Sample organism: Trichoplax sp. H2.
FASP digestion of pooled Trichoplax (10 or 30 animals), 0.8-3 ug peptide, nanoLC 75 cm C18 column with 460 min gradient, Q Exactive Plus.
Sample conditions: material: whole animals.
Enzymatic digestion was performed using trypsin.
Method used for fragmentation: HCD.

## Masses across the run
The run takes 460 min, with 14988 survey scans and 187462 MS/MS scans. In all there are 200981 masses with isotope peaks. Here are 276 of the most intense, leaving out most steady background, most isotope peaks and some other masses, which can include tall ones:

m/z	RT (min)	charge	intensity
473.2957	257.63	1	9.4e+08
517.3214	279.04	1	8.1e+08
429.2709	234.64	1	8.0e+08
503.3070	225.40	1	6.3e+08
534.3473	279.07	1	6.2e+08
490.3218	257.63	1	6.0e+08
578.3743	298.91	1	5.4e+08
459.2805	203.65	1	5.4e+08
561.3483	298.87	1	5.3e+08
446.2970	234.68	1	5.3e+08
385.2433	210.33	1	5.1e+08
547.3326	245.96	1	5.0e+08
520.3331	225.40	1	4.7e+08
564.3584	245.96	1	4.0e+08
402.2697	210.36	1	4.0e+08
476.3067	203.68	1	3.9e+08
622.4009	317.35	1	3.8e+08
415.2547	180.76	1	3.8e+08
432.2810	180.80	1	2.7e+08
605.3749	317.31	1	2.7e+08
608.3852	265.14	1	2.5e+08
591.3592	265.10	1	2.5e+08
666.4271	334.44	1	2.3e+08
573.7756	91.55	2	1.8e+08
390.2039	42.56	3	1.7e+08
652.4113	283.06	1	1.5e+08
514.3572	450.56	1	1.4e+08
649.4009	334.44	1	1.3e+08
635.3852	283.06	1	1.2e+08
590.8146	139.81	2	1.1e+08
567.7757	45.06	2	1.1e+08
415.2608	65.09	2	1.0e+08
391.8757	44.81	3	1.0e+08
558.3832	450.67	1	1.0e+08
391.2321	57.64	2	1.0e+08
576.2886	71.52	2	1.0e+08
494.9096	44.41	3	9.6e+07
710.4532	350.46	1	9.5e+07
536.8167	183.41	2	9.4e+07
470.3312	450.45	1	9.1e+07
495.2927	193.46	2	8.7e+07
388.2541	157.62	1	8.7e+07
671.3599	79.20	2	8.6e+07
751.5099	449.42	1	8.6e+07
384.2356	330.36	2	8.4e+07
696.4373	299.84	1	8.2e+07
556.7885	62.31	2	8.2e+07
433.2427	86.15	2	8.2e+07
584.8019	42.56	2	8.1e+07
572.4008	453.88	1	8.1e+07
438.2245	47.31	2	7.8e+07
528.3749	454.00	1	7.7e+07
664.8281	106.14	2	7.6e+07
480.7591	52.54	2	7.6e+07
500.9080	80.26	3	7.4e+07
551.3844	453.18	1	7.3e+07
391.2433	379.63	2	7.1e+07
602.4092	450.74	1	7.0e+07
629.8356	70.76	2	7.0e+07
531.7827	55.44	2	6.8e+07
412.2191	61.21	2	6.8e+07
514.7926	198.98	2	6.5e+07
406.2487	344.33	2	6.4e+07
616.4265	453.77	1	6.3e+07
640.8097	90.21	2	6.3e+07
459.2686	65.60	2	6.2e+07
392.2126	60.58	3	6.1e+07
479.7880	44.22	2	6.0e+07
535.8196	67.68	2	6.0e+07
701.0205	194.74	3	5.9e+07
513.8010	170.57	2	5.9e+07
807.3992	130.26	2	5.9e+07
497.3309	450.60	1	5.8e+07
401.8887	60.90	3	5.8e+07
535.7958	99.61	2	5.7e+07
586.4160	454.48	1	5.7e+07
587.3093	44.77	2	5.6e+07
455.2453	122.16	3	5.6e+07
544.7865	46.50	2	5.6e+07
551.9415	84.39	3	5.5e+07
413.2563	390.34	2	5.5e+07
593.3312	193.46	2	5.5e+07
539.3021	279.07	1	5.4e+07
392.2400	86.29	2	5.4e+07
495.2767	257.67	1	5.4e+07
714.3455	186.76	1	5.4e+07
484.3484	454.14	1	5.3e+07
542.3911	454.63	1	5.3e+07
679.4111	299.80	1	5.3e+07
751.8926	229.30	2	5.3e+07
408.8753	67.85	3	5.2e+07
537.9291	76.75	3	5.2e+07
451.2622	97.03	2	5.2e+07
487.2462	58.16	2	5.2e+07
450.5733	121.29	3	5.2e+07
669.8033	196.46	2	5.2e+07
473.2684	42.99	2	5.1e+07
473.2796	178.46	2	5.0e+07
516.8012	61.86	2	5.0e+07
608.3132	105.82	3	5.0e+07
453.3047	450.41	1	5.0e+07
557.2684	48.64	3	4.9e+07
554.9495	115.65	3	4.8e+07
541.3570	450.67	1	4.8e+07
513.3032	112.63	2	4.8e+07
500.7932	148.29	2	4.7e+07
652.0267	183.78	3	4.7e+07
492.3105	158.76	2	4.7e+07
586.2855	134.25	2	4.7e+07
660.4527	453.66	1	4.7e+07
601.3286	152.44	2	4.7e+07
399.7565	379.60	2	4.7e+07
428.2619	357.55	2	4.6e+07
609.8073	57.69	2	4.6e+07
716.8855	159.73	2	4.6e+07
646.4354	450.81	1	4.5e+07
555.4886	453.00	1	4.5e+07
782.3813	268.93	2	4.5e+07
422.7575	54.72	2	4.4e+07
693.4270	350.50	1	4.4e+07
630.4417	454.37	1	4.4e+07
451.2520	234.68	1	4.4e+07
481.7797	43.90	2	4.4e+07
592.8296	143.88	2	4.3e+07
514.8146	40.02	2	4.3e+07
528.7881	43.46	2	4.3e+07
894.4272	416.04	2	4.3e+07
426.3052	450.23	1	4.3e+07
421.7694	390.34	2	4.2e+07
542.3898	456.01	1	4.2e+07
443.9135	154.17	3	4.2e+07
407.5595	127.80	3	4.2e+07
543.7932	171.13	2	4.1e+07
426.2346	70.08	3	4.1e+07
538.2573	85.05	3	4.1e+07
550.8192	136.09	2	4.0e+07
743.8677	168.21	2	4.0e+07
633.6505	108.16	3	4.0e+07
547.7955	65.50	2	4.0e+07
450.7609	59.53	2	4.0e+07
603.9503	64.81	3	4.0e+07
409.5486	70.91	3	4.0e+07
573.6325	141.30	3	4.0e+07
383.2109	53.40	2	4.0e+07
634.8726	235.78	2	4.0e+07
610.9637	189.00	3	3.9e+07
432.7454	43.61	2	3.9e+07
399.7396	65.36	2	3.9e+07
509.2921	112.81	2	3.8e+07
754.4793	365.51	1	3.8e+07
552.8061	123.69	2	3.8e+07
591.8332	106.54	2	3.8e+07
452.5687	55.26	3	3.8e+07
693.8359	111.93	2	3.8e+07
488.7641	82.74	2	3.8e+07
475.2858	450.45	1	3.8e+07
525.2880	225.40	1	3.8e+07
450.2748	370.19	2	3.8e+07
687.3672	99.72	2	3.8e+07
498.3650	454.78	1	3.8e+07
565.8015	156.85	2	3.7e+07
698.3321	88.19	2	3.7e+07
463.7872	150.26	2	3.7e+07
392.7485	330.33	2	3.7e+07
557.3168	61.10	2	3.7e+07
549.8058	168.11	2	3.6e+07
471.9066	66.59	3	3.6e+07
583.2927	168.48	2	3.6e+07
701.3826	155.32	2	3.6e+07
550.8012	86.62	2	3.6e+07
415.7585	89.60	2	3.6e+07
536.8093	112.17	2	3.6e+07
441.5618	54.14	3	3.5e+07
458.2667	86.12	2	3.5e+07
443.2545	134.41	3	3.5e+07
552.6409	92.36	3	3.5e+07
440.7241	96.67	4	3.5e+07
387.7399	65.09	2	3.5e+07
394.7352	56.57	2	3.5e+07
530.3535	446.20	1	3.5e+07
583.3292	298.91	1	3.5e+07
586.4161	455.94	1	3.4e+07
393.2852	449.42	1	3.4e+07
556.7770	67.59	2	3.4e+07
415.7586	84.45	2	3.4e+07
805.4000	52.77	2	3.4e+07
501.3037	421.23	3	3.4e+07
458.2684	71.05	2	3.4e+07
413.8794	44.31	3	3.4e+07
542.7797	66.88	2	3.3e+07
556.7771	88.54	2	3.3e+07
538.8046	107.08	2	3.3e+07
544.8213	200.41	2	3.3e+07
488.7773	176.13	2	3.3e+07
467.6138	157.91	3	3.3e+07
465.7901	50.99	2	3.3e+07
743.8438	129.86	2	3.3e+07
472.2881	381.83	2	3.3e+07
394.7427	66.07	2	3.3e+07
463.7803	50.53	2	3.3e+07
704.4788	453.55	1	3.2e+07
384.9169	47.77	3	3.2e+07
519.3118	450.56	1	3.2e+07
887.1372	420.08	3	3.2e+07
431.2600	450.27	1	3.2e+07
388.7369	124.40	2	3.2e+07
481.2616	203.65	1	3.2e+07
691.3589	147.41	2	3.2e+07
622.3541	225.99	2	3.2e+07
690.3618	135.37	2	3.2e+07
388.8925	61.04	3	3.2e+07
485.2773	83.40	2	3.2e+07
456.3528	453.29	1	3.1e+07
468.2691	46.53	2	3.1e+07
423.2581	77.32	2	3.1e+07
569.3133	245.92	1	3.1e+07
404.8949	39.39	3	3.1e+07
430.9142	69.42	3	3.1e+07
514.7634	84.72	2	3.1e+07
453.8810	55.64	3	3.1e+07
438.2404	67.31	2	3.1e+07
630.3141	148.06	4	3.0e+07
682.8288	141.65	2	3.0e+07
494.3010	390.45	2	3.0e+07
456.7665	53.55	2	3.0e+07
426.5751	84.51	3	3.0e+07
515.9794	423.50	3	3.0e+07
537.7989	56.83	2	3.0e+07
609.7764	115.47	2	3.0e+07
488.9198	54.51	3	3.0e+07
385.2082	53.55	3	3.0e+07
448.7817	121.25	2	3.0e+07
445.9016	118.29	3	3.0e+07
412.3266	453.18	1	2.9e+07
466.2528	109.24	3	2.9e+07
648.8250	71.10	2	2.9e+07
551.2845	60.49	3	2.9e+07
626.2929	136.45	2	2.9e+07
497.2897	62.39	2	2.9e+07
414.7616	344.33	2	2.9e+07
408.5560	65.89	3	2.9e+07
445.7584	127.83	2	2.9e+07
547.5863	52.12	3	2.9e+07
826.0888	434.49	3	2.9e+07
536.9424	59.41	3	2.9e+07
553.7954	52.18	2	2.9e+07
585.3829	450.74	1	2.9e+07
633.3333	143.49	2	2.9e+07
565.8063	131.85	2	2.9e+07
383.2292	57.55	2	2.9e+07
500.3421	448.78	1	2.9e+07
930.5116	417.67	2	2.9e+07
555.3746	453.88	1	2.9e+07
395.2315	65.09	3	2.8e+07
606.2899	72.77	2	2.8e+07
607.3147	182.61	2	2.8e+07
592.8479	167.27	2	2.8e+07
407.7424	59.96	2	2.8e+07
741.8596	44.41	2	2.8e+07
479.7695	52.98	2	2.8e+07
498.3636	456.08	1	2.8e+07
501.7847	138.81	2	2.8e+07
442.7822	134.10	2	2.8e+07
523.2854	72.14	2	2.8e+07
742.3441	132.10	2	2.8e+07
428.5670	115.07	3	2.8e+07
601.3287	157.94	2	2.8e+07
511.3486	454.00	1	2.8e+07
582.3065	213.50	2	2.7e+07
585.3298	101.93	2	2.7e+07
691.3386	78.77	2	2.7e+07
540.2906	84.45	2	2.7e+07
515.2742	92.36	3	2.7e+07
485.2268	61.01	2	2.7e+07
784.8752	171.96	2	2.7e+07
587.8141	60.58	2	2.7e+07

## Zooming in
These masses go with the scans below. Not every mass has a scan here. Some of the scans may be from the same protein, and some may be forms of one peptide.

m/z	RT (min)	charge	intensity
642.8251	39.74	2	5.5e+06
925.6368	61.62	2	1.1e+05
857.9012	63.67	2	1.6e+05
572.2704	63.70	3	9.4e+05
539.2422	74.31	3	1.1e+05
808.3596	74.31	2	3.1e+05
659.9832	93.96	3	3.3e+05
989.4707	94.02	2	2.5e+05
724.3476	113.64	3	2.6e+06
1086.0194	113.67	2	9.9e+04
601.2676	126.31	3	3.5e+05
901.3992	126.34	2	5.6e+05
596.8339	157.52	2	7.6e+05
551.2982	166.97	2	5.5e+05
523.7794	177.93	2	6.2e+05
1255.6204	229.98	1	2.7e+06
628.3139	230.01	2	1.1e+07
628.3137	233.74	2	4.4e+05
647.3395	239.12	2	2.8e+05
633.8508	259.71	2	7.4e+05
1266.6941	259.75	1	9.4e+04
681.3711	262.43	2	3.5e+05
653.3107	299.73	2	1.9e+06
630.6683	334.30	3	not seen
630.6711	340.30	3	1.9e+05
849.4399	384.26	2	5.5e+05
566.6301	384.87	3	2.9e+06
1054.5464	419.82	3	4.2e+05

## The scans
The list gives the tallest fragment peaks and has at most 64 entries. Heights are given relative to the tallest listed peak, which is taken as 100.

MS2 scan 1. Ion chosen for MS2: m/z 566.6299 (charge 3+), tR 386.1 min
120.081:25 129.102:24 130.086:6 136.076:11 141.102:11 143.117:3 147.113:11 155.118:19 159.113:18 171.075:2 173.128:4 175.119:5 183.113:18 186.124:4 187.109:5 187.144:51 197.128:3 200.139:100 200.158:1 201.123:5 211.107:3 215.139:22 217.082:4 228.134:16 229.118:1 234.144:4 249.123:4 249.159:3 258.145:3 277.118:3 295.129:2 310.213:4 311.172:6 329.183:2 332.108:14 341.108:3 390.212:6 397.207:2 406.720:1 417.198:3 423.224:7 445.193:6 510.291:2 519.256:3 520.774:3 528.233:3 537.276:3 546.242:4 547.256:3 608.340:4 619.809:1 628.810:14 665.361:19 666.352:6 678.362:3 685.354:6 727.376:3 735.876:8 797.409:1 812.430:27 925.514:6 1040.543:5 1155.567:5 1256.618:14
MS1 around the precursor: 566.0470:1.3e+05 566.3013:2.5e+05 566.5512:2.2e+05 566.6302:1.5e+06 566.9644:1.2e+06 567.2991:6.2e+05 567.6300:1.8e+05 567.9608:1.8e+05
Proposed peptide: NITLTDDIFGGKFEK
Conf.: confident, 99%
From: Lipoxygenase domain-containing protein (TRIADDRAFT_63720, B3RR87, Trichoplax adhaerens)
Peak annotations:
imm F 120.081
y1-H2O 129.102
y1-NH3 130.086
y1 147.113
int GK 186.124
int IT-CO 187.144
int IT-H2O 197.128
a2 200.139
int DI-CO 201.123
b2-NH3 211.107
int IT 215.139
int TD 217.082
b2 228.134
int DI 229.118
int FE-CO 249.123
y2-H2O 258.145
int FE 277.118
b3-H2O 311.172
b3 329.183
int TDD 332.108
int FGGK 390.212
y7 2+ 406.720
y3 423.224
int LTDD 445.193
y9 2+ 520.774
y5 608.340
y11-H2O 2+ 619.809
y11 2+ 628.810
y6 665.361
y12 2+ 685.354
y13 2+ 735.876
y7 812.430
y8 925.514
y9 1040.543
y10 1155.567
y11 1256.618

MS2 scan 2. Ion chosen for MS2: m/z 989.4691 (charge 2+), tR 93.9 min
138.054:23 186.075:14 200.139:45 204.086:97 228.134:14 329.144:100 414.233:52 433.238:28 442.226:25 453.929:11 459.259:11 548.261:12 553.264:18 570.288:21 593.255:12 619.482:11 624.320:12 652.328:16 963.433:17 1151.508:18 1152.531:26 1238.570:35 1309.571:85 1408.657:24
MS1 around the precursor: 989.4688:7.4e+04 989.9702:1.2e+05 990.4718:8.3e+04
Proposed peptide: VDNIQVASSTTEANDQGTK
Conf.: confident, 99%
From: Fimbrin (TRIADDRAFT_59481, B3S5U7, Trichoplax adhaerens)
Peak annotations:
int NI-CO 200.139
int NI 228.134
b3 329.144
a4 414.233
y4 433.238
b4 442.226
y5 548.261
b5-NH3 553.264
b5 570.288
b6-NH3 652.328
y9 963.433
y11 1151.508
y12 1238.570
y13 1309.571
y14 1408.657

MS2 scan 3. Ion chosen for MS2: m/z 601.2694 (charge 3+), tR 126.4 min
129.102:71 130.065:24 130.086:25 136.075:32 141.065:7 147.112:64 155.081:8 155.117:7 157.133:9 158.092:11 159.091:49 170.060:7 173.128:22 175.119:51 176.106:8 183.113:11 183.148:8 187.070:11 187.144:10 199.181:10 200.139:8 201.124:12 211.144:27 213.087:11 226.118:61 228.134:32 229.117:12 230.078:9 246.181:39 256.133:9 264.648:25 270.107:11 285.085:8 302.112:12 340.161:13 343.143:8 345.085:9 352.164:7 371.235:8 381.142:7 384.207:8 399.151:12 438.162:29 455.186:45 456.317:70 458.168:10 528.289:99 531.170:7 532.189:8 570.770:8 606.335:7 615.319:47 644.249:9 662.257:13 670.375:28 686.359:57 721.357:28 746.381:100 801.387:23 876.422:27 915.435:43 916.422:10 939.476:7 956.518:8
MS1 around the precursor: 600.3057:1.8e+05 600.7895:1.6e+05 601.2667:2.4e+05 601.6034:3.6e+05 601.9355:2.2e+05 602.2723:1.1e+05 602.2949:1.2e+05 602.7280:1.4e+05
Proposed peptide: WDC[Carbamidomethyl]SLPQNDASPQQR
Conf.: confident, 99%
From: Lipoxygenase domain-containing protein (TRIADDRAFT_63720, B3RR87, Trichoplax adhaerens)
Peak annotations:
y1-NH3 158.092
imm W 159.091
y1 175.119
y4-NH3 2+ 256.133
y4 2+ 264.648
b2 302.112
int PQN 340.161
int PQND 455.186
y4 528.289
b4-H2O 531.170
y10 2+ 570.770
y5 615.319
b5-H2O 644.249
b5 662.257
y6 686.359
y7 801.387
y8 915.435

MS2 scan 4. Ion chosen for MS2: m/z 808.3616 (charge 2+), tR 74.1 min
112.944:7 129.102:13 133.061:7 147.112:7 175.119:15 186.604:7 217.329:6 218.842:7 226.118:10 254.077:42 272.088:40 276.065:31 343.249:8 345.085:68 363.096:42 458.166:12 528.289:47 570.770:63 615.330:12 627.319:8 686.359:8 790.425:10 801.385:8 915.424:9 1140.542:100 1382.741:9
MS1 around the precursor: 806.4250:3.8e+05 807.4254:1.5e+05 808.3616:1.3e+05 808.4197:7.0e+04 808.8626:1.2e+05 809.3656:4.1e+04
Compared with scan 3, the neutral mass is about 186.08 Da lighter. Shared peaks include that scan's y1, y4, y5, y6, y7, y8 and y10 2+.
Proposed peptide: DC[Carbamidomethyl]SLPQNDASPQQR
Conf.: confident, 99%
From: Lipoxygenase domain-containing protein (TRIADDRAFT_63720, B3RR87, Trichoplax adhaerens)
Peak annotations:
y1 175.119
int PQ 226.118
b2 276.065
b3-H2O 345.085
b3 363.096
b4-H2O 458.166
y4 528.289
y10 2+ 570.770
y5 615.330
y11 2+ 627.319
y6 686.359
y7 801.385
y8 915.424
y10 1140.542

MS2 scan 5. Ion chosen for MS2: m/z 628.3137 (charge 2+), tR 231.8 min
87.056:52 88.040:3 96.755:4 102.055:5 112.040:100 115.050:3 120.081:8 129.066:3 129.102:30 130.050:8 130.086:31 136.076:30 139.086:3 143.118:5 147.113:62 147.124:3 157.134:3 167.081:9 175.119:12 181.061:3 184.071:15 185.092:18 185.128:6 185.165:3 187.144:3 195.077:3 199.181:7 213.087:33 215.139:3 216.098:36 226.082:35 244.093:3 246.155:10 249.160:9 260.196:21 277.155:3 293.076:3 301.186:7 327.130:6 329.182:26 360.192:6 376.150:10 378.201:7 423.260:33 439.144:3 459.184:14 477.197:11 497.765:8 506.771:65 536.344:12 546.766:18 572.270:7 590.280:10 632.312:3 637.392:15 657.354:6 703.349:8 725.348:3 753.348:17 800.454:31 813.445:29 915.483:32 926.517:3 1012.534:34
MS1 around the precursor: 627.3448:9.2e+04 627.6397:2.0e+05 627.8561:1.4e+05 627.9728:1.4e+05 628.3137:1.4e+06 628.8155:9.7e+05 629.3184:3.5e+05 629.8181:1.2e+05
Proposed peptide: [Acetyl]-SNPDYTIYIK
Conf.: confident, 99%
From: Lipoxygenase domain-containing protein (TRIADDRAFT_63720, B3RR87, Trichoplax adhaerens)
Peak annotations:
imm N 87.056
imm D 88.040
a1 102.055
y1-H2O 129.102
b1 130.050
y1-NH3 130.086
imm Y 136.076
y1 147.113
int PD-CO 185.092
int TI-CO 187.144
int PD 213.087
int TI 215.139
a2 216.098
b2-H2O 226.082
b2 244.093
int IY-CO 249.160
y2 260.196
int IY 277.155
int NPD 327.130
int YTI-H2O 360.192
int PDY 376.150
int YTI 378.201
y3 423.260
b4-NH3 439.144
int PDYT 477.197
y8-H2O 2+ 497.765
y8 2+ 506.771
y4 536.344
int PDYTI 590.280
y5 637.392
int PDYTIY 753.348
y6 800.454
y7 915.483
y8 1012.534

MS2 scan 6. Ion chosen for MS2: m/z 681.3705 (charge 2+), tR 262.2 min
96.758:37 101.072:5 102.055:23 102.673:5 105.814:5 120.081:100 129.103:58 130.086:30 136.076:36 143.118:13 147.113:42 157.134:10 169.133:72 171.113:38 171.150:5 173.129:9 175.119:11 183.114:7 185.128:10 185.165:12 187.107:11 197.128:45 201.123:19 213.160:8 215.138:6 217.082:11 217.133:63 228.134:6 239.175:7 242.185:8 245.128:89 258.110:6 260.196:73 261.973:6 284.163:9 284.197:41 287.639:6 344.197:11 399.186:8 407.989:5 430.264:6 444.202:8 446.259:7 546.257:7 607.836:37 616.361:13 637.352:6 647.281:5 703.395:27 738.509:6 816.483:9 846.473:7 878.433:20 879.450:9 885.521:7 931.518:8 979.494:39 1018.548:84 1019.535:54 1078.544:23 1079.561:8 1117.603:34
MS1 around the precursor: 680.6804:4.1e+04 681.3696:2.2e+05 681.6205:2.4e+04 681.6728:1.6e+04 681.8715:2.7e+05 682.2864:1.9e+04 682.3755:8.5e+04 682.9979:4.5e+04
Proposed peptide: FPVSDISGLADLK
Conf.: confident, 99%
From: Lipoxygenase domain-containing protein (TRIADDRAFT_63720, B3RR87, Trichoplax adhaerens)
Peak annotations:
imm F 120.081
y1-H2O 129.103
y1-NH3 130.086
int GL-CO 143.118
y1 147.113
int LA-CO 157.134
int PV-CO 169.133
int GL 171.113
int IS-CO 173.129
int IS-H2O 183.114
int LA 185.128
int VS 187.107
int PV 197.128
int IS 201.123
a2 217.133
y2-H2O 242.185
b2 245.128
y2 260.196
b3 344.197
int PVSD 399.186
y4 446.259
b5 546.257
y12 2+ 607.836
y6 616.361
y7 703.395
y8 816.483
y9 931.518
y10 1018.548
y11 1117.603

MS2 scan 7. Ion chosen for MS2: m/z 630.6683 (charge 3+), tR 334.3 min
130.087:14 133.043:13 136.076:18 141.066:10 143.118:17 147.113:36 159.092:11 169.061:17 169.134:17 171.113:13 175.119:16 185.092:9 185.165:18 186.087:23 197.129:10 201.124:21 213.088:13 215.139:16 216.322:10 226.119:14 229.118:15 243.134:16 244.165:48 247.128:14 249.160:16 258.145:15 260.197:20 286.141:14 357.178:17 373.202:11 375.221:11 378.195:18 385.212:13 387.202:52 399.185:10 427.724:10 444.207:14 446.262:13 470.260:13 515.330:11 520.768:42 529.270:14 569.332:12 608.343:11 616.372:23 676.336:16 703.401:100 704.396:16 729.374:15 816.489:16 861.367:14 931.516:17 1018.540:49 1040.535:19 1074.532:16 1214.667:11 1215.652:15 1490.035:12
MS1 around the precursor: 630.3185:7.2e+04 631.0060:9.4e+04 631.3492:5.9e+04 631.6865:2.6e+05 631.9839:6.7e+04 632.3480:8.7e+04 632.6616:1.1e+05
Against scan 6, the neutral mass is about 528.26 Da heavier. Shared peaks include scan 6's y1, y2, y4, y6, y7, y8, y9 and y10. Moved by the same mass: scan 6's b5 to 1074.532 (b10 here).
Proposed peptide: GQTNKFPVSDISGLADLK
Conf.: confident, 99%
From: Lipoxygenase domain-containing protein (TRIADDRAFT_63720, B3RR87, Trichoplax adhaerens)
Peak annotations:
y1-NH3 130.087
int GL-CO 143.118
y1 147.113
b2-NH3 169.061
int PV-CO 169.134
int GL 171.113
b2 186.087
int PV 197.129
int IS 201.124
int DI 229.118
int ISG 258.145
y2 260.197
int GLAD 357.178
y3 375.221
b7-H2O 2+ 378.195
b7 2+ 387.202
int PVSD 399.185
b8-H2O 2+ 427.724
y4 446.262
b5 529.270
y6 616.372
b6 676.336
y7 703.401
y8 816.489
y9 931.516
y10 1018.540
b10 1074.532
y12 1214.667

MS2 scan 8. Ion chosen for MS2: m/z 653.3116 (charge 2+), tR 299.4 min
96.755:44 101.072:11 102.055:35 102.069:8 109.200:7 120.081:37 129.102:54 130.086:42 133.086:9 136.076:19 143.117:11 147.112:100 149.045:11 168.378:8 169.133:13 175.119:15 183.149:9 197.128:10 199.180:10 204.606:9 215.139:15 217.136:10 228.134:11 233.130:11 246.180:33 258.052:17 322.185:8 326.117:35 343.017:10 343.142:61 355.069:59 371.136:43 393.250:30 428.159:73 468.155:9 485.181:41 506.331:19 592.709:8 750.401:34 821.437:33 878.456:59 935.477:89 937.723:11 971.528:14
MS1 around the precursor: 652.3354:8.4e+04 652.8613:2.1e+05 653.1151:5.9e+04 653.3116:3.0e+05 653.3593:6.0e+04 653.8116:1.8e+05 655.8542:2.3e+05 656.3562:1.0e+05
Proposed peptide: unidentified

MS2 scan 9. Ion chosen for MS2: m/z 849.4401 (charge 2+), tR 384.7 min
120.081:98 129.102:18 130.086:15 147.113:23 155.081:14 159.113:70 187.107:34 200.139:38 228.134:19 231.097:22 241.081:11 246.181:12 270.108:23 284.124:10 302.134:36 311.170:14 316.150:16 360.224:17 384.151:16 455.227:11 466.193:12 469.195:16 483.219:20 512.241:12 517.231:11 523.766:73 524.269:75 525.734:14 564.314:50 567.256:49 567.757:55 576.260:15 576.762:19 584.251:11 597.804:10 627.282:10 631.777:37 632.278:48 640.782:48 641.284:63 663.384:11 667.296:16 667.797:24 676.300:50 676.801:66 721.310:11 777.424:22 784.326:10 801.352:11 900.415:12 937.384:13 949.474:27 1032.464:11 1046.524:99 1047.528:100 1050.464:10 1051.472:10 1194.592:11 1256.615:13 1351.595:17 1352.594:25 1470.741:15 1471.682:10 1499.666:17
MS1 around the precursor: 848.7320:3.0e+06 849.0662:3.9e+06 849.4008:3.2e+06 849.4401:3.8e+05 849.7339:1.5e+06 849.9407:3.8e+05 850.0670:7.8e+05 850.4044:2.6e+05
The same neutral mass as scan 1, at another charge. Recurring here: scan 1's b2, y1 and y11.
Proposed peptide: NITLTDDIFGGKFEK
Conf.: possible, 60%
Other possibilities: something else, possible, 40%
From: Lipoxygenase domain-containing protein (TRIADDRAFT_63720, B3RR87, Trichoplax adhaerens), if the peptide is right
Peak annotations:
imm F 120.081
y1-H2O 129.102
y1-NH3 130.086
y1 147.113
a2 200.139
b2 228.134
b3-H2O 311.170
y11 1256.615
y13 1470.741
Likely also present: SVEMHHESLTEAFPGDNVGFNVK [z=3] - b2 187.107, y2 246.181, b3 316.150, y3 360.224, y5 564.314, b5 584.251, y6 663.384, b6 721.310, y7 777.424, b8 937.384, y9 949.474, y10 1046.524, b9 1050.464, b12 1351.595

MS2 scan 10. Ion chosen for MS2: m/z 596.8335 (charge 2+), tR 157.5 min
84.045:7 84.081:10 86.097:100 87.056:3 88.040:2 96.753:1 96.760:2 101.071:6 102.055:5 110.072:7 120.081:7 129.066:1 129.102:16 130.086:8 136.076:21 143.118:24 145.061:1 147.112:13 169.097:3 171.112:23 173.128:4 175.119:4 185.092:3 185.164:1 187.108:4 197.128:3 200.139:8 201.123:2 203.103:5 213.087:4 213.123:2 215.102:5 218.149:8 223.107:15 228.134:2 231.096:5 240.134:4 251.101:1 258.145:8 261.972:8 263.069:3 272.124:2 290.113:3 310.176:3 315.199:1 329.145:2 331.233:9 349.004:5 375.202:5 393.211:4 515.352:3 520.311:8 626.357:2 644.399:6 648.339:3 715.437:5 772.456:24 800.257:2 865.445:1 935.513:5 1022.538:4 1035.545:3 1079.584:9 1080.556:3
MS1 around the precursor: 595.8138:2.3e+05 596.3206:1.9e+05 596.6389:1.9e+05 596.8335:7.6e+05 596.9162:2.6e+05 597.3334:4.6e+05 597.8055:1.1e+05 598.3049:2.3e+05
Proposed peptide: IGSYGAEAILAK
Conf.: confident, 99%
From: Methylthioribose-1-phosphate isomerase (TRIADDRAFT_19292, B3RLE6, Trichoplax adhaerens)
Peak annotations:
imm E-H2O 84.045
imm K-NH3 84.081
imm L/I 86.097
int GA-CO 101.071
imm E 102.055
int GA 129.066
y1-H2O 129.102
y1-NH3 130.086
imm Y 136.076
a2 143.118
int GS 145.061
y1 147.112
b2 171.112
y2-H2O 200.139
y2-NH3 201.123
y2 218.149
int SY-CO 223.107
b3-H2O 240.134
int SY 251.101
b3 258.145
int AEA 272.124
int GAEA 329.145
y3 331.233
y5 515.352
y6 644.399
y7 715.437
y8 772.456
y9 935.513
y10 1022.538
y11 1079.584

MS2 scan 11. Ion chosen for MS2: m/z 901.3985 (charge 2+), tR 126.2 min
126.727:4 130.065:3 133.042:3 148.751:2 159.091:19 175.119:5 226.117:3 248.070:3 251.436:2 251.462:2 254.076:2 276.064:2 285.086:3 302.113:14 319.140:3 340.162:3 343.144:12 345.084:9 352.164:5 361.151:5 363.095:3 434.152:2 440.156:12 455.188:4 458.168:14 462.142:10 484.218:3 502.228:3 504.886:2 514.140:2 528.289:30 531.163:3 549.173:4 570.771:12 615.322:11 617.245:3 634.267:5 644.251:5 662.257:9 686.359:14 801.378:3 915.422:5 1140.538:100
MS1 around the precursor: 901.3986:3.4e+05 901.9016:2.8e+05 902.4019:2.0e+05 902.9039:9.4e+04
Same neutral mass as scan 3, at another charge and at about the same time. Recurring here: that scan's b5, y1, y4, y5, y6, y7, y8 and y10 2+.
Proposed peptide: WDC[Carbamidomethyl]SLPQNDASPQQR
Conf.: confident, 99%
From: Lipoxygenase domain-containing protein (TRIADDRAFT_63720, B3RR87, Trichoplax adhaerens)
Peak annotations:
imm C(cam) 133.042
imm W 159.091
y1 175.119
int PQ 226.117
int C[Carbamidomethyl]S 248.070
int DC[Carbamidomethyl] 276.064
b2 302.113
int PQN 340.162
int C[Carbamidomethyl]SL-H2O 343.144
int DC[Carbamidomethyl]S-H2O 345.084
int C[Carbamidomethyl]SL 361.151
int DC[Carbamidomethyl]S 363.095
a3 434.152
int PQND 455.188
b3 462.142
y4 528.289
b4-H2O 531.163
b4 549.173
y10 2+ 570.771
y5 615.322
a5 634.267
b5-H2O 644.251
b5 662.257
y6 686.359
y7 801.378
y8 915.422
y10 1140.538

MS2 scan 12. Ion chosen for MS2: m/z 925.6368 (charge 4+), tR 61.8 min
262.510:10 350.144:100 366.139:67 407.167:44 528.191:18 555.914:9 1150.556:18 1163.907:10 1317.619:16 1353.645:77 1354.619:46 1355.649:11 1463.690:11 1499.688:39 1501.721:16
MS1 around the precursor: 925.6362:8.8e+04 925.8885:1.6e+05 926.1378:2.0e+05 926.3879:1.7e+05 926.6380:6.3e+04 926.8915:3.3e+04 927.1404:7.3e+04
Proposed peptide: unassigned

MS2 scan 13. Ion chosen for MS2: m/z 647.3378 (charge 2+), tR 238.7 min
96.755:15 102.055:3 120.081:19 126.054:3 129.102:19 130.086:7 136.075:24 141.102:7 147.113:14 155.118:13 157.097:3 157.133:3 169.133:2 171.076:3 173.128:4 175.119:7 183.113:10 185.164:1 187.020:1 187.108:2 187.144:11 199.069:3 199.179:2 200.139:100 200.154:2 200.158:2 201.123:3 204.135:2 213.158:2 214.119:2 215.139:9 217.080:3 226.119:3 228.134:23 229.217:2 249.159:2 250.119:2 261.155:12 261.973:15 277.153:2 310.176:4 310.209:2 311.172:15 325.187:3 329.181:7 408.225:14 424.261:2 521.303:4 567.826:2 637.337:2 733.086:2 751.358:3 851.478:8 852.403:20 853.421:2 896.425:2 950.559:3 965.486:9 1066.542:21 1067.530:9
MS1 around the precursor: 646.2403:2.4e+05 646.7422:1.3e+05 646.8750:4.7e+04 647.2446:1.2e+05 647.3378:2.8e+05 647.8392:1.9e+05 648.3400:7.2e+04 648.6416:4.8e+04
Relative to scan 1, the neutral mass is about 404.21 Da lighter. Shared peaks include scan 1's b2, b3 and y1. Shifted by that mass: scan 1's y5 to 204.135 (y2 here), y6 to 261.155 (y3 here), y7 to 408.225 (y4 here), y8 to 521.303 (y5 here), y10 to 751.358 (y7 here).
Proposed peptide: NITLTDDIFGGK
Conf.: confident, 99%
From: Lipoxygenase domain-containing protein (TRIADDRAFT_63720, B3RR87, Trichoplax adhaerens)
Peak annotations:
imm F 120.081
y1-H2O 129.102
y1-NH3 130.086
y1 147.113
y2-NH3 187.108
int IT-CO 187.144
int TD-H2O 199.069
a2 200.139
y2 204.135
int IT 215.139
int TD 217.080
b2 228.134
y3 261.155
b3-H2O 311.172
b3 329.181
y4 408.225
b4-H2O 424.261
y5 521.303
y7 751.358
y8 852.403
y9 965.486
y10 1066.542

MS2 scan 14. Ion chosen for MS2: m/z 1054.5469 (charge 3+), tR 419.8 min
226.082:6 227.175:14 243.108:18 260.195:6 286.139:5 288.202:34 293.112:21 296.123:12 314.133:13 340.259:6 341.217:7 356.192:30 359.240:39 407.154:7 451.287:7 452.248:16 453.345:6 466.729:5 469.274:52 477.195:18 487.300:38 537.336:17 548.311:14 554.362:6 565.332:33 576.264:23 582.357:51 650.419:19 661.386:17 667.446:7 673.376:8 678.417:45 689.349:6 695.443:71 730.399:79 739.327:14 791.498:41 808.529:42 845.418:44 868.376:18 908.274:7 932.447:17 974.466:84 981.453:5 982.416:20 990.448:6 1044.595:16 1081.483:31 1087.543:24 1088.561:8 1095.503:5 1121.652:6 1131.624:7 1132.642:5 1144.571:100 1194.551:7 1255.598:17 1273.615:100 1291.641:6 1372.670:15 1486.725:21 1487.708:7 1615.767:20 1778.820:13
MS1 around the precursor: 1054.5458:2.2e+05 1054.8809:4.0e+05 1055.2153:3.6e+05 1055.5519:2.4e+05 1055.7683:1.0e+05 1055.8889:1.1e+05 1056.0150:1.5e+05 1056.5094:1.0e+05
Proposed peptide: ILNQLLLPSEYVYENVEGIEDGWQAIR
Conf.: confident, 99%
From: Methylthioribose-1-phosphate isomerase (TRIADDRAFT_19292, B3RLE6, Trichoplax adhaerens)
Peak annotations:
b2 227.175
int NQ 243.108
int VEG 286.139
y2 288.202
int EY 293.112
int PSE-H2O 296.123
int PSE 314.133
int LLL 340.259
b3 341.217
int LNQ 356.192
y3 359.240
int YEN 407.154
b4-NH3 452.248
b4 469.274
int PSEY 477.195
y4 487.300
a5 554.362
b5-NH3 565.332
int PSEYV 576.264
b5 582.357
a6 667.446
y5 673.376
b6-NH3 678.417
b6 695.443
y6 730.399
int PSEYVY 739.327
b7-NH3 791.498
b7 808.529
y7 845.418
y8 974.466
y9 1087.543
b10 1121.652
y10 1144.571
y11-H2O 1255.598
y11 1273.615
y12 1372.670
y13 1486.725
y14 1615.767
y15 1778.820

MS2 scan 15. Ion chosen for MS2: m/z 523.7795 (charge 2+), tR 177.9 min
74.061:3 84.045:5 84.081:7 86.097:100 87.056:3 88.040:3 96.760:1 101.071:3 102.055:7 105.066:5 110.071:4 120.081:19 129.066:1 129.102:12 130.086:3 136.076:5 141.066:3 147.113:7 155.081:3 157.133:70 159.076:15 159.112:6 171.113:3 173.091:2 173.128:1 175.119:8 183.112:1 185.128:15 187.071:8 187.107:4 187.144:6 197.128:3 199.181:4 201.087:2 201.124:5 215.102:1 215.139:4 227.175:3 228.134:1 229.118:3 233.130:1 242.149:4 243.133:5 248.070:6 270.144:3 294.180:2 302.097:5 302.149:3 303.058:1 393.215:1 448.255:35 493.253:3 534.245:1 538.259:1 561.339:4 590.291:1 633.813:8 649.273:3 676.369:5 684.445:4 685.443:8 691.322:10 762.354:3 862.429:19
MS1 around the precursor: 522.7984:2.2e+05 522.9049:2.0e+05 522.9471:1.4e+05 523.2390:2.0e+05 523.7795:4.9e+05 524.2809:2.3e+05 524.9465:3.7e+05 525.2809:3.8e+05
Proposed peptide: ALGEDIPGFK
Conf.: confident, 99%
From: Fimbrin (TRIADDRAFT_59481, B3S5U7, Trichoplax adhaerens)
Peak annotations:
imm E-H2O 84.045
imm K-NH3 84.081
imm L/I 86.097
imm D 88.040
imm E 102.055
imm F 120.081
y1-H2O 129.102
y1-NH3 130.086
y1 147.113
int PG 155.081
a2 157.133
int GE-CO 159.076
int LG 171.113
b2 185.128
int GE 187.071
int DI-CO 201.124
int DI 229.118
b3 242.149
y2 294.180
int GED 302.097
int PGF 302.149
y4 448.255
y5 561.339
y6 676.369
y8 862.429

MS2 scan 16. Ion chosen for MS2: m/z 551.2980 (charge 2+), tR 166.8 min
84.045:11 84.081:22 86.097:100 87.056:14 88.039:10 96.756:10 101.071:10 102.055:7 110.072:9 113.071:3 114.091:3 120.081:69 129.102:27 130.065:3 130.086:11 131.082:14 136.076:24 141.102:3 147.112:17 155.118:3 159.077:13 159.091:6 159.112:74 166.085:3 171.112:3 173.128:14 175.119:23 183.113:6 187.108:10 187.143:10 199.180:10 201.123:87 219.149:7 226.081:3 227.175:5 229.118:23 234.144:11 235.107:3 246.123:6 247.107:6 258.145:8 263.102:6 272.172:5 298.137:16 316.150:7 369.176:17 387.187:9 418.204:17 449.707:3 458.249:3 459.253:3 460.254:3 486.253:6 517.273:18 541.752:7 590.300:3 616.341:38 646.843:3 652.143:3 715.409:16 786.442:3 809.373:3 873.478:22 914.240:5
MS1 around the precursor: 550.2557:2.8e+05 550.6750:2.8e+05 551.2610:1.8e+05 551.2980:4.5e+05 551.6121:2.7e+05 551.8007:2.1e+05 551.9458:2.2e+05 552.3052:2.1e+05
Proposed peptide: DISAVVVGADR
Conf.: confident, 99%
From: Methylthioribose-1-phosphate isomerase (TRIADDRAFT_19292, B3RLE6, Trichoplax adhaerens)
Peak annotations:
imm L/I 86.097
a1 88.039
int SA-CO 131.082
int SA 159.077
int AV 171.112
y1 175.119
a2 201.123
b2 229.118
int SAV 258.145
b3-H2O 298.137
b3 316.150
b4-H2O 369.176
b4 387.187
y4 418.204
b5 486.253
y5 517.273
y6 616.341
y7 715.409
y8 786.442
y9 873.478

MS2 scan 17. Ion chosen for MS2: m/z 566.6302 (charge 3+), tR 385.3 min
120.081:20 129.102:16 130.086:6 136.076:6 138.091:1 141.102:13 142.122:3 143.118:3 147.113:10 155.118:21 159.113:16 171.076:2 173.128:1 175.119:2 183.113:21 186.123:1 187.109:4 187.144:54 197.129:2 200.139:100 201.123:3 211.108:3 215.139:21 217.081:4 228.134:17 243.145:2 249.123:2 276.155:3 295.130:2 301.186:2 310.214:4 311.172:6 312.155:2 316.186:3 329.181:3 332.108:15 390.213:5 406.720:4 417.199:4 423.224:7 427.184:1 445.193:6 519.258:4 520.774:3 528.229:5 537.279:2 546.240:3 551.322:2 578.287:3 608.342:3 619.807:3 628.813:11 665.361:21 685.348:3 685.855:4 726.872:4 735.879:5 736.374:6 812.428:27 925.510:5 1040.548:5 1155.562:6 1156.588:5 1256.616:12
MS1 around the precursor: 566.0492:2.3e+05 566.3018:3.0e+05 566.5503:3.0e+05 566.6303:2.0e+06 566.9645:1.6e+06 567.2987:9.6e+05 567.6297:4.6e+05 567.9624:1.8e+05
Same precursor as scan 1. Recurring here: that scan's y8, y9, y9 2+, y10, y11, y11 2+, y12 2+ and y13 2+.
Proposed peptide: NITLTDDIFGGKFEK
Conf.: confident, 99%
From: Lipoxygenase domain-containing protein (TRIADDRAFT_63720, B3RR87, Trichoplax adhaerens)
Peak annotations:
imm F 120.081
y1-H2O 129.102
y1-NH3 130.086
y1 147.113
int GK 186.123
int IT-CO 187.144
int IT-H2O 197.129
a2 200.139
b2-NH3 211.108
int IT 215.139
int TD 217.081
b2 228.134
int GGK 243.145
y2 276.155
a3 301.186
b3-H2O 311.172
b3-NH3 312.155
int TLT 316.186
b3 329.181
int TDD 332.108
int FGGK 390.213
y7 2+ 406.720
y3 423.224
int LTDD 445.193
y9 2+ 520.774
y4 551.322
y10 2+ 578.287
y5 608.342
y11-H2O 2+ 619.807
y11 2+ 628.813
y6 665.361
y12 2+ 685.348
y12 2+ 13C 685.855
y13-H2O 2+ 726.872
y13 2+ 735.879
y7 812.428
y8 925.510
y9 1040.548
y10 1155.562
y11 1256.616

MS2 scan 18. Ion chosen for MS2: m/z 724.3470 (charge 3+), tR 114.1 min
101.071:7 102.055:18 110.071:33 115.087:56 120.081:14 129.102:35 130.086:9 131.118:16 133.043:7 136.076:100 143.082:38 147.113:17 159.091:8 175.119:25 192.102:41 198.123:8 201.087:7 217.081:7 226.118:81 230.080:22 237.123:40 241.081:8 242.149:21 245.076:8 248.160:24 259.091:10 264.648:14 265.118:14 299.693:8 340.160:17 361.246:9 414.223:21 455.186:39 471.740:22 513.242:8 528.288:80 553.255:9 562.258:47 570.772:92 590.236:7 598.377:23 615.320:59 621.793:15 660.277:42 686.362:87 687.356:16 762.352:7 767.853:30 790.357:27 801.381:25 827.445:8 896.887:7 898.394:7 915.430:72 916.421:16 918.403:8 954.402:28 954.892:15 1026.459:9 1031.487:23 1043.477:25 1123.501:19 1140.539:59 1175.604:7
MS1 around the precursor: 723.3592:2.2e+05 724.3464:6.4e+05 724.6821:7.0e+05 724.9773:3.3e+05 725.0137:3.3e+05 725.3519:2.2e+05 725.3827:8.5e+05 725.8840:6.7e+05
Compared with scan 3, this peptide measures about 369.23 Da heavier. Recurring here: scan 3's y1, y4, y4 2+, y5, y6, y7, y8 and y10 2+. Shifted by that mass: scan 3's b5 to 1031.487 (b8 here).
Proposed peptide: IQKWDC[Carbamidomethyl]SLPQNDASPQQR
Conf.: confident, 99%
From: Lipoxygenase domain-containing protein (TRIADDRAFT_63720, B3RR87, Trichoplax adhaerens)
Peak annotations:
imm Q 101.071
imm C(cam) 133.043
imm W 159.091
y1 175.119
int PQ-CO 198.123
int PQ 226.118
b2 242.149
y4 2+ 264.648
int PQN 340.160
int PQND 455.186
y9-H2O 2+ 513.242
y4 528.288
y10-NH3 2+ 562.258
y10 2+ 570.772
int KWDC[Carbamidomethyl] 590.236
y5 615.320
y6 686.362
y7 801.381
y8-NH3 898.394
y8 915.430
b7 918.403
y9-NH3 1026.459
b8 1031.487
y9 1043.477
y10-NH3 1123.501
y10 1140.539

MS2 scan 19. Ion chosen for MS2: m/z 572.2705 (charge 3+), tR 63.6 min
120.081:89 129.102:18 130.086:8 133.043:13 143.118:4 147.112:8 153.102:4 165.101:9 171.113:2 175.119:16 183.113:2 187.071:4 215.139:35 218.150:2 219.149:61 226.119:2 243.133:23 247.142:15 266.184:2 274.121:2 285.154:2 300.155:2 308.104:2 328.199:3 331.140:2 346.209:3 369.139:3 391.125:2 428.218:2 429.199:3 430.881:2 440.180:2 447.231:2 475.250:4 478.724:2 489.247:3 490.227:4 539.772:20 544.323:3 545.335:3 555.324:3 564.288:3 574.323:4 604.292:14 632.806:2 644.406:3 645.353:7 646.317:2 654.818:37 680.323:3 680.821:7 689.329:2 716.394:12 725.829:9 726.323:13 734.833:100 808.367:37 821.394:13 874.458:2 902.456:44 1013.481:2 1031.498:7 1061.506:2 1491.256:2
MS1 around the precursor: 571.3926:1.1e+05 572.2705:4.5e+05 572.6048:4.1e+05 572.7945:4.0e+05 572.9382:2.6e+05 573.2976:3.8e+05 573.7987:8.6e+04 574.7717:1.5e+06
Proposed peptide: VFC[Carbamidomethyl]TETRPYNQGSR
Conf.: confident, 99%
From: Methylthioribose-1-phosphate isomerase (TRIADDRAFT_19292, B3RLE6, Trichoplax adhaerens)
Peak annotations:
imm F 120.081
imm C(cam) 133.043
y1 175.119
a2 219.149
b2 247.142
int FC[Carbamidomethyl] 308.104
int C[Carbamidomethyl]TE 391.125
y4 447.231
y8 2+ 489.247
y12 3+ 490.227
y9 2+ 539.772
y10 2+ 604.292
y11 2+ 654.818
y12-H2O 2+ 725.829
y12-NH3 2+ 726.323
y12 2+ 734.833
y13 2+ 808.367
y7 821.394
y9-NH3 1061.506
Likely also present: IEGEAAVEQAK [z=2] - y1 147.112, y2 218.150, b2 243.133, b3 300.155, y3 346.209, b4 429.199, y4 475.250, y5 574.323, y6 645.353, y7 716.394, y9 902.456, y10 1031.498

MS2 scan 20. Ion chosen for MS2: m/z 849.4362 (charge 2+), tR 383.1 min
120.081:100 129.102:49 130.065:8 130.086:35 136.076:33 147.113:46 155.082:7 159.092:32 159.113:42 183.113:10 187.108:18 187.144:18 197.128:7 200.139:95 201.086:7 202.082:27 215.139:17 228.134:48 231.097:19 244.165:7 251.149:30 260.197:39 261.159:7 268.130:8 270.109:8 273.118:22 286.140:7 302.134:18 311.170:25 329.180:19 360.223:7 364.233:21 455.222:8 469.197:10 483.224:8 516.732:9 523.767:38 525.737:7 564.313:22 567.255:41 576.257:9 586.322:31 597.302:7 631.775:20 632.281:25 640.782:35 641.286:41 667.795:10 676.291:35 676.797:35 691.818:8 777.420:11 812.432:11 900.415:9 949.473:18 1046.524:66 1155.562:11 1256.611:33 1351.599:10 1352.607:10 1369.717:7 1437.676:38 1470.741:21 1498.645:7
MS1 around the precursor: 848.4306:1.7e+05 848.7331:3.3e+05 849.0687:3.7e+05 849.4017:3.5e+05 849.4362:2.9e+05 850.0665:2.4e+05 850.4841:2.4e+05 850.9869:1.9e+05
Same neutral mass as scan 1, at another charge, but 3 min earlier. Recurring here: that scan's b2, b3, y1, y7, y10 and y11.
Proposed peptide: NITLTDDIFGGKFEK
Conf.: probable, 90%
From: Lipoxygenase domain-containing protein (TRIADDRAFT_63720, B3RR87, Trichoplax adhaerens)
Peak annotations:
imm F 120.081
y1-H2O 129.102
y1-NH3 130.086
y1 147.113
a2 200.139
b2 228.134
b3-H2O 311.170
b3 329.180
y7 812.432
y10 1155.562
y11 1256.611
y13 1470.741

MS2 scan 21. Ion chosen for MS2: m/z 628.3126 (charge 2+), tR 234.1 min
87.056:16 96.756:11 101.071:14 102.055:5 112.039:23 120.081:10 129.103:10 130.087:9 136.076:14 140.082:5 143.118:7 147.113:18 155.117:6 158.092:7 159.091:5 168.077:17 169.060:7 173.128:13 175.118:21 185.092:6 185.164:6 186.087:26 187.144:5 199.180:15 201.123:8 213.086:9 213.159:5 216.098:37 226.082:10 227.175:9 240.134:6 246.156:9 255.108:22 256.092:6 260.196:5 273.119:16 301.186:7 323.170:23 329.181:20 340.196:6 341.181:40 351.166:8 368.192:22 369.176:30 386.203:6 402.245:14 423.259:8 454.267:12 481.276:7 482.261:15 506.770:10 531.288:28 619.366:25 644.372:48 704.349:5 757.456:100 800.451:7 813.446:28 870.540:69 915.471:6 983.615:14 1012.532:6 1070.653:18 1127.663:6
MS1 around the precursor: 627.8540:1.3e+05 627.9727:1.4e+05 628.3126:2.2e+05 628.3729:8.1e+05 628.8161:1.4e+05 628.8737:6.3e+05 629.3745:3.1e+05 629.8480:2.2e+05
Same precursor as scan 5, but 2 min later. Recurring here: scan 5's y1, y2, y3, y6, y7, y8 and y8 2+.
Proposed peptide: [Acetyl]-SNPDYTIYIK
Conf.: probable, 90%
From: Lipoxygenase domain-containing protein (TRIADDRAFT_63720, B3RR87, Trichoplax adhaerens)
Peak annotations:
imm N 87.056
a1 102.055
y1-H2O 129.103
y1-NH3 130.087
imm Y 136.076
y1 147.113
a2 216.098
b2-H2O 226.082
y2 260.196
y3 423.259
y8 2+ 506.770
y6 800.451
y7 915.471
y8 1012.532
Likely also present: QGSIILLENLR [z=2] - y1 175.118, b2 186.087, b3 273.119, b4 386.203, y3 402.245, y4 531.288, y5 644.372, y6 757.456, y7 870.540, y8 983.615, y9 1070.653

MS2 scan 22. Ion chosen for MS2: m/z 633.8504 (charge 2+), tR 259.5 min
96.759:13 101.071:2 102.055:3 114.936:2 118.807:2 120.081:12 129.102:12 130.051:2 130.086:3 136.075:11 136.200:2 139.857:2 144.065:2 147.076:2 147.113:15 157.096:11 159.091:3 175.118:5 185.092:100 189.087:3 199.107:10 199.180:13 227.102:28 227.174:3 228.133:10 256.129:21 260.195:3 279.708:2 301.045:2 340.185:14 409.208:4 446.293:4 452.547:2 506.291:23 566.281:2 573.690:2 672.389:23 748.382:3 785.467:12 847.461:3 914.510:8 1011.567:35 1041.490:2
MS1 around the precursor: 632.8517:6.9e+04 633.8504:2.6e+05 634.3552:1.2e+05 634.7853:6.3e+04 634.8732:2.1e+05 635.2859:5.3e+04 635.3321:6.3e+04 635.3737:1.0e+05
Proposed peptide: [Acetyl]-AAAPELPESIVK
Conf.: confident, 99%
From: Fimbrin (TRIADDRAFT_59481, B3S5U7, Trichoplax adhaerens)
Peak annotations:
imm E 102.055
y1-H2O 129.102
y1-NH3 130.086
y1 147.113
a2 157.096
b2 185.092
int PE-CO 199.107
int PE 227.102
a3 228.133
b3 256.129
int PEL 340.185
y4 446.293
y9 2+ 506.291
int PELPE 566.281
y6 672.389
y7 785.467
y8 914.510
y9 1011.567

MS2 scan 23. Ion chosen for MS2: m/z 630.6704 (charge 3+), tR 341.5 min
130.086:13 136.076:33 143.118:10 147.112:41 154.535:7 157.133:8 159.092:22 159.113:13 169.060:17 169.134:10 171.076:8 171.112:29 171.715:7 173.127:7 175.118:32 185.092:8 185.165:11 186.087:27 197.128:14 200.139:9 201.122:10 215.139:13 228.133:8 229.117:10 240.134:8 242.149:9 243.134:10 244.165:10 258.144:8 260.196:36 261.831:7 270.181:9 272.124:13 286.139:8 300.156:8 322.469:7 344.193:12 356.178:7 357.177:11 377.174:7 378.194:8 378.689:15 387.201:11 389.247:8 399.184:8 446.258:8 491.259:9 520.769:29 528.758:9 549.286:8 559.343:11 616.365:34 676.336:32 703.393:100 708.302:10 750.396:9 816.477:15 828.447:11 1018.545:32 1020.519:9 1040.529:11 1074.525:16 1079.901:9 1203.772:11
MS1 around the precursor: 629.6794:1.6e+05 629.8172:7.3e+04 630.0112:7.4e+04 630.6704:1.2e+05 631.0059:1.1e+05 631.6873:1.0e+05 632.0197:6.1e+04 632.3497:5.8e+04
The same precursor as scan 7, but 7 min later. The peaks in common include scan 7's b10, y1, y2, y4, y6, y7, y8 and y10.
Proposed peptide: GQTNKFPVSDISGLADLK
Conf.: confident, 99%
From: Lipoxygenase domain-containing protein (TRIADDRAFT_63720, B3RR87, Trichoplax adhaerens)
Peak annotations:
y1-NH3 130.086
int GL-CO 143.118
y1 147.112
b2-NH3 169.060
int PV-CO 169.134
int GL 171.112
int IS-CO 173.127
b2 186.087
int PV 197.128
int IS 201.122
int DI 229.117
int ISG-H2O 240.134
int GLA 242.149
int ISG 258.144
y2 260.196
int LAD 300.156
int TNK 344.193
int GLAD 357.177
b7-H2O 2+ 378.194
b7-NH3 2+ 378.689
b7 2+ 387.201
int PVSD 399.184
y4 446.258
int TNKF 491.259
b10-H2O 2+ 528.758
y5 559.343
y6 616.365
b6 676.336
y7 703.393
y8 816.477
y10 1018.545
b10 1074.525

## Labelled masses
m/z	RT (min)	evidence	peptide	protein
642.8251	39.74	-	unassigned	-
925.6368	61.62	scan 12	unassigned	-
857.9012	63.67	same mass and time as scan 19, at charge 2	VFC[Carbamidomethyl]TETRPYNQGSR	TRIADDRAFT_19292
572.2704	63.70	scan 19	VFC[Carbamidomethyl]TETRPYNQGSR	TRIADDRAFT_19292
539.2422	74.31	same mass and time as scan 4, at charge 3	DC[Carbamidomethyl]SLPQNDASPQQR	Lipoxygenase domain-containing protein (B3RR87)
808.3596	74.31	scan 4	DC[Carbamidomethyl]SLPQNDASPQQR	Lipoxygenase domain-containing protein (B3RR87)
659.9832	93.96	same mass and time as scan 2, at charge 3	VDNIQVASSTTEANDQGTK	Fimbrin (B3S5U7)
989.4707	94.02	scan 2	VDNIQVASSTTEANDQGTK	Fimbrin (B3S5U7)
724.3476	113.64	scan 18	IQKWDC[Carbamidomethyl]SLPQNDASPQQR	Lipoxygenase domain-containing protein (B3RR87)
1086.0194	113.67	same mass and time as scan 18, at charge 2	IQKWDC[Carbamidomethyl]SLPQNDASPQQR	Lipoxygenase domain-containing protein (B3RR87)
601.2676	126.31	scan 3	WDC[Carbamidomethyl]SLPQNDASPQQR	Lipoxygenase domain-containing protein (B3RR87)
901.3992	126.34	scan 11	WDC[Carbamidomethyl]SLPQNDASPQQR	Lipoxygenase domain-containing protein (B3RR87)
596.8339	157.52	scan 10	IGSYGAEAILAK	TRIADDRAFT_19292
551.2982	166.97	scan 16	DISAVVVGADR	TRIADDRAFT_19292
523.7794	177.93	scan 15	ALGEDIPGFK	Fimbrin (B3S5U7)
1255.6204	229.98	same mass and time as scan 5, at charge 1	[Acetyl]-SNPDYTIYIK	Lipoxygenase domain-containing protein (B3RR87)
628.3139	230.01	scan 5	[Acetyl]-SNPDYTIYIK	Lipoxygenase domain-containing protein (B3RR87)
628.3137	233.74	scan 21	[Acetyl]-SNPDYTIYIK	Lipoxygenase domain-containing protein (B3RR87)
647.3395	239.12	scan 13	NITLTDDIFGGK	Lipoxygenase domain-containing protein (B3RR87)
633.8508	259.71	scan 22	[Acetyl]-AAAPELPESIVK	Fimbrin (B3S5U7)
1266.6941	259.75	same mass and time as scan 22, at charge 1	[Acetyl]-AAAPELPESIVK	Fimbrin (B3S5U7)
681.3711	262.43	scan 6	FPVSDISGLADLK	Lipoxygenase domain-containing protein (B3RR87)
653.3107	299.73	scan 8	unassigned	-
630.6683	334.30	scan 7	GQTNKFPVSDISGLADLK	Lipoxygenase domain-containing protein (B3RR87)
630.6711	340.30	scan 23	GQTNKFPVSDISGLADLK	Lipoxygenase domain-containing protein (B3RR87)
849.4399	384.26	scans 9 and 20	NITLTDDIFGGKFEK	Lipoxygenase domain-containing protein (B3RR87)
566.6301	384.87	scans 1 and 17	NITLTDDIFGGKFEK	Lipoxygenase domain-containing protein (B3RR87)
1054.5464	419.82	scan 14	ILNQLLLPSEYVYENVEGIEDGWQAIR	TRIADDRAFT_19292

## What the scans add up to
- Scans 1, 3, 4, 5, 6, 7, 11, 13, 17, 18, 20, 21 and 23: 8 peptides of Lipoxygenase domain-containing protein (TRIADDRAFT_63720, B3RR87, Trichoplax adhaerens). These scans cover residues 2-11, 38-70 and 120-137 of its 660 residues. Scan 9 may belong here too.
- Scans 2, 15 and 22: 3 peptides of Fimbrin (TRIADDRAFT_59481, B3S5U7, Trichoplax adhaerens). These scans cover residues 2-13, 41-50 and 94-112 of its 616 residues.
- Scans 10, 14, 16 and 19: 4 peptides of Methylthioribose-1-phosphate isomerase (TRIADDRAFT_19292, B3RLE6, Trichoplax adhaerens). These scans cover residues 21-47, 148-159, 201-214 and 243-253 of its 360 residues.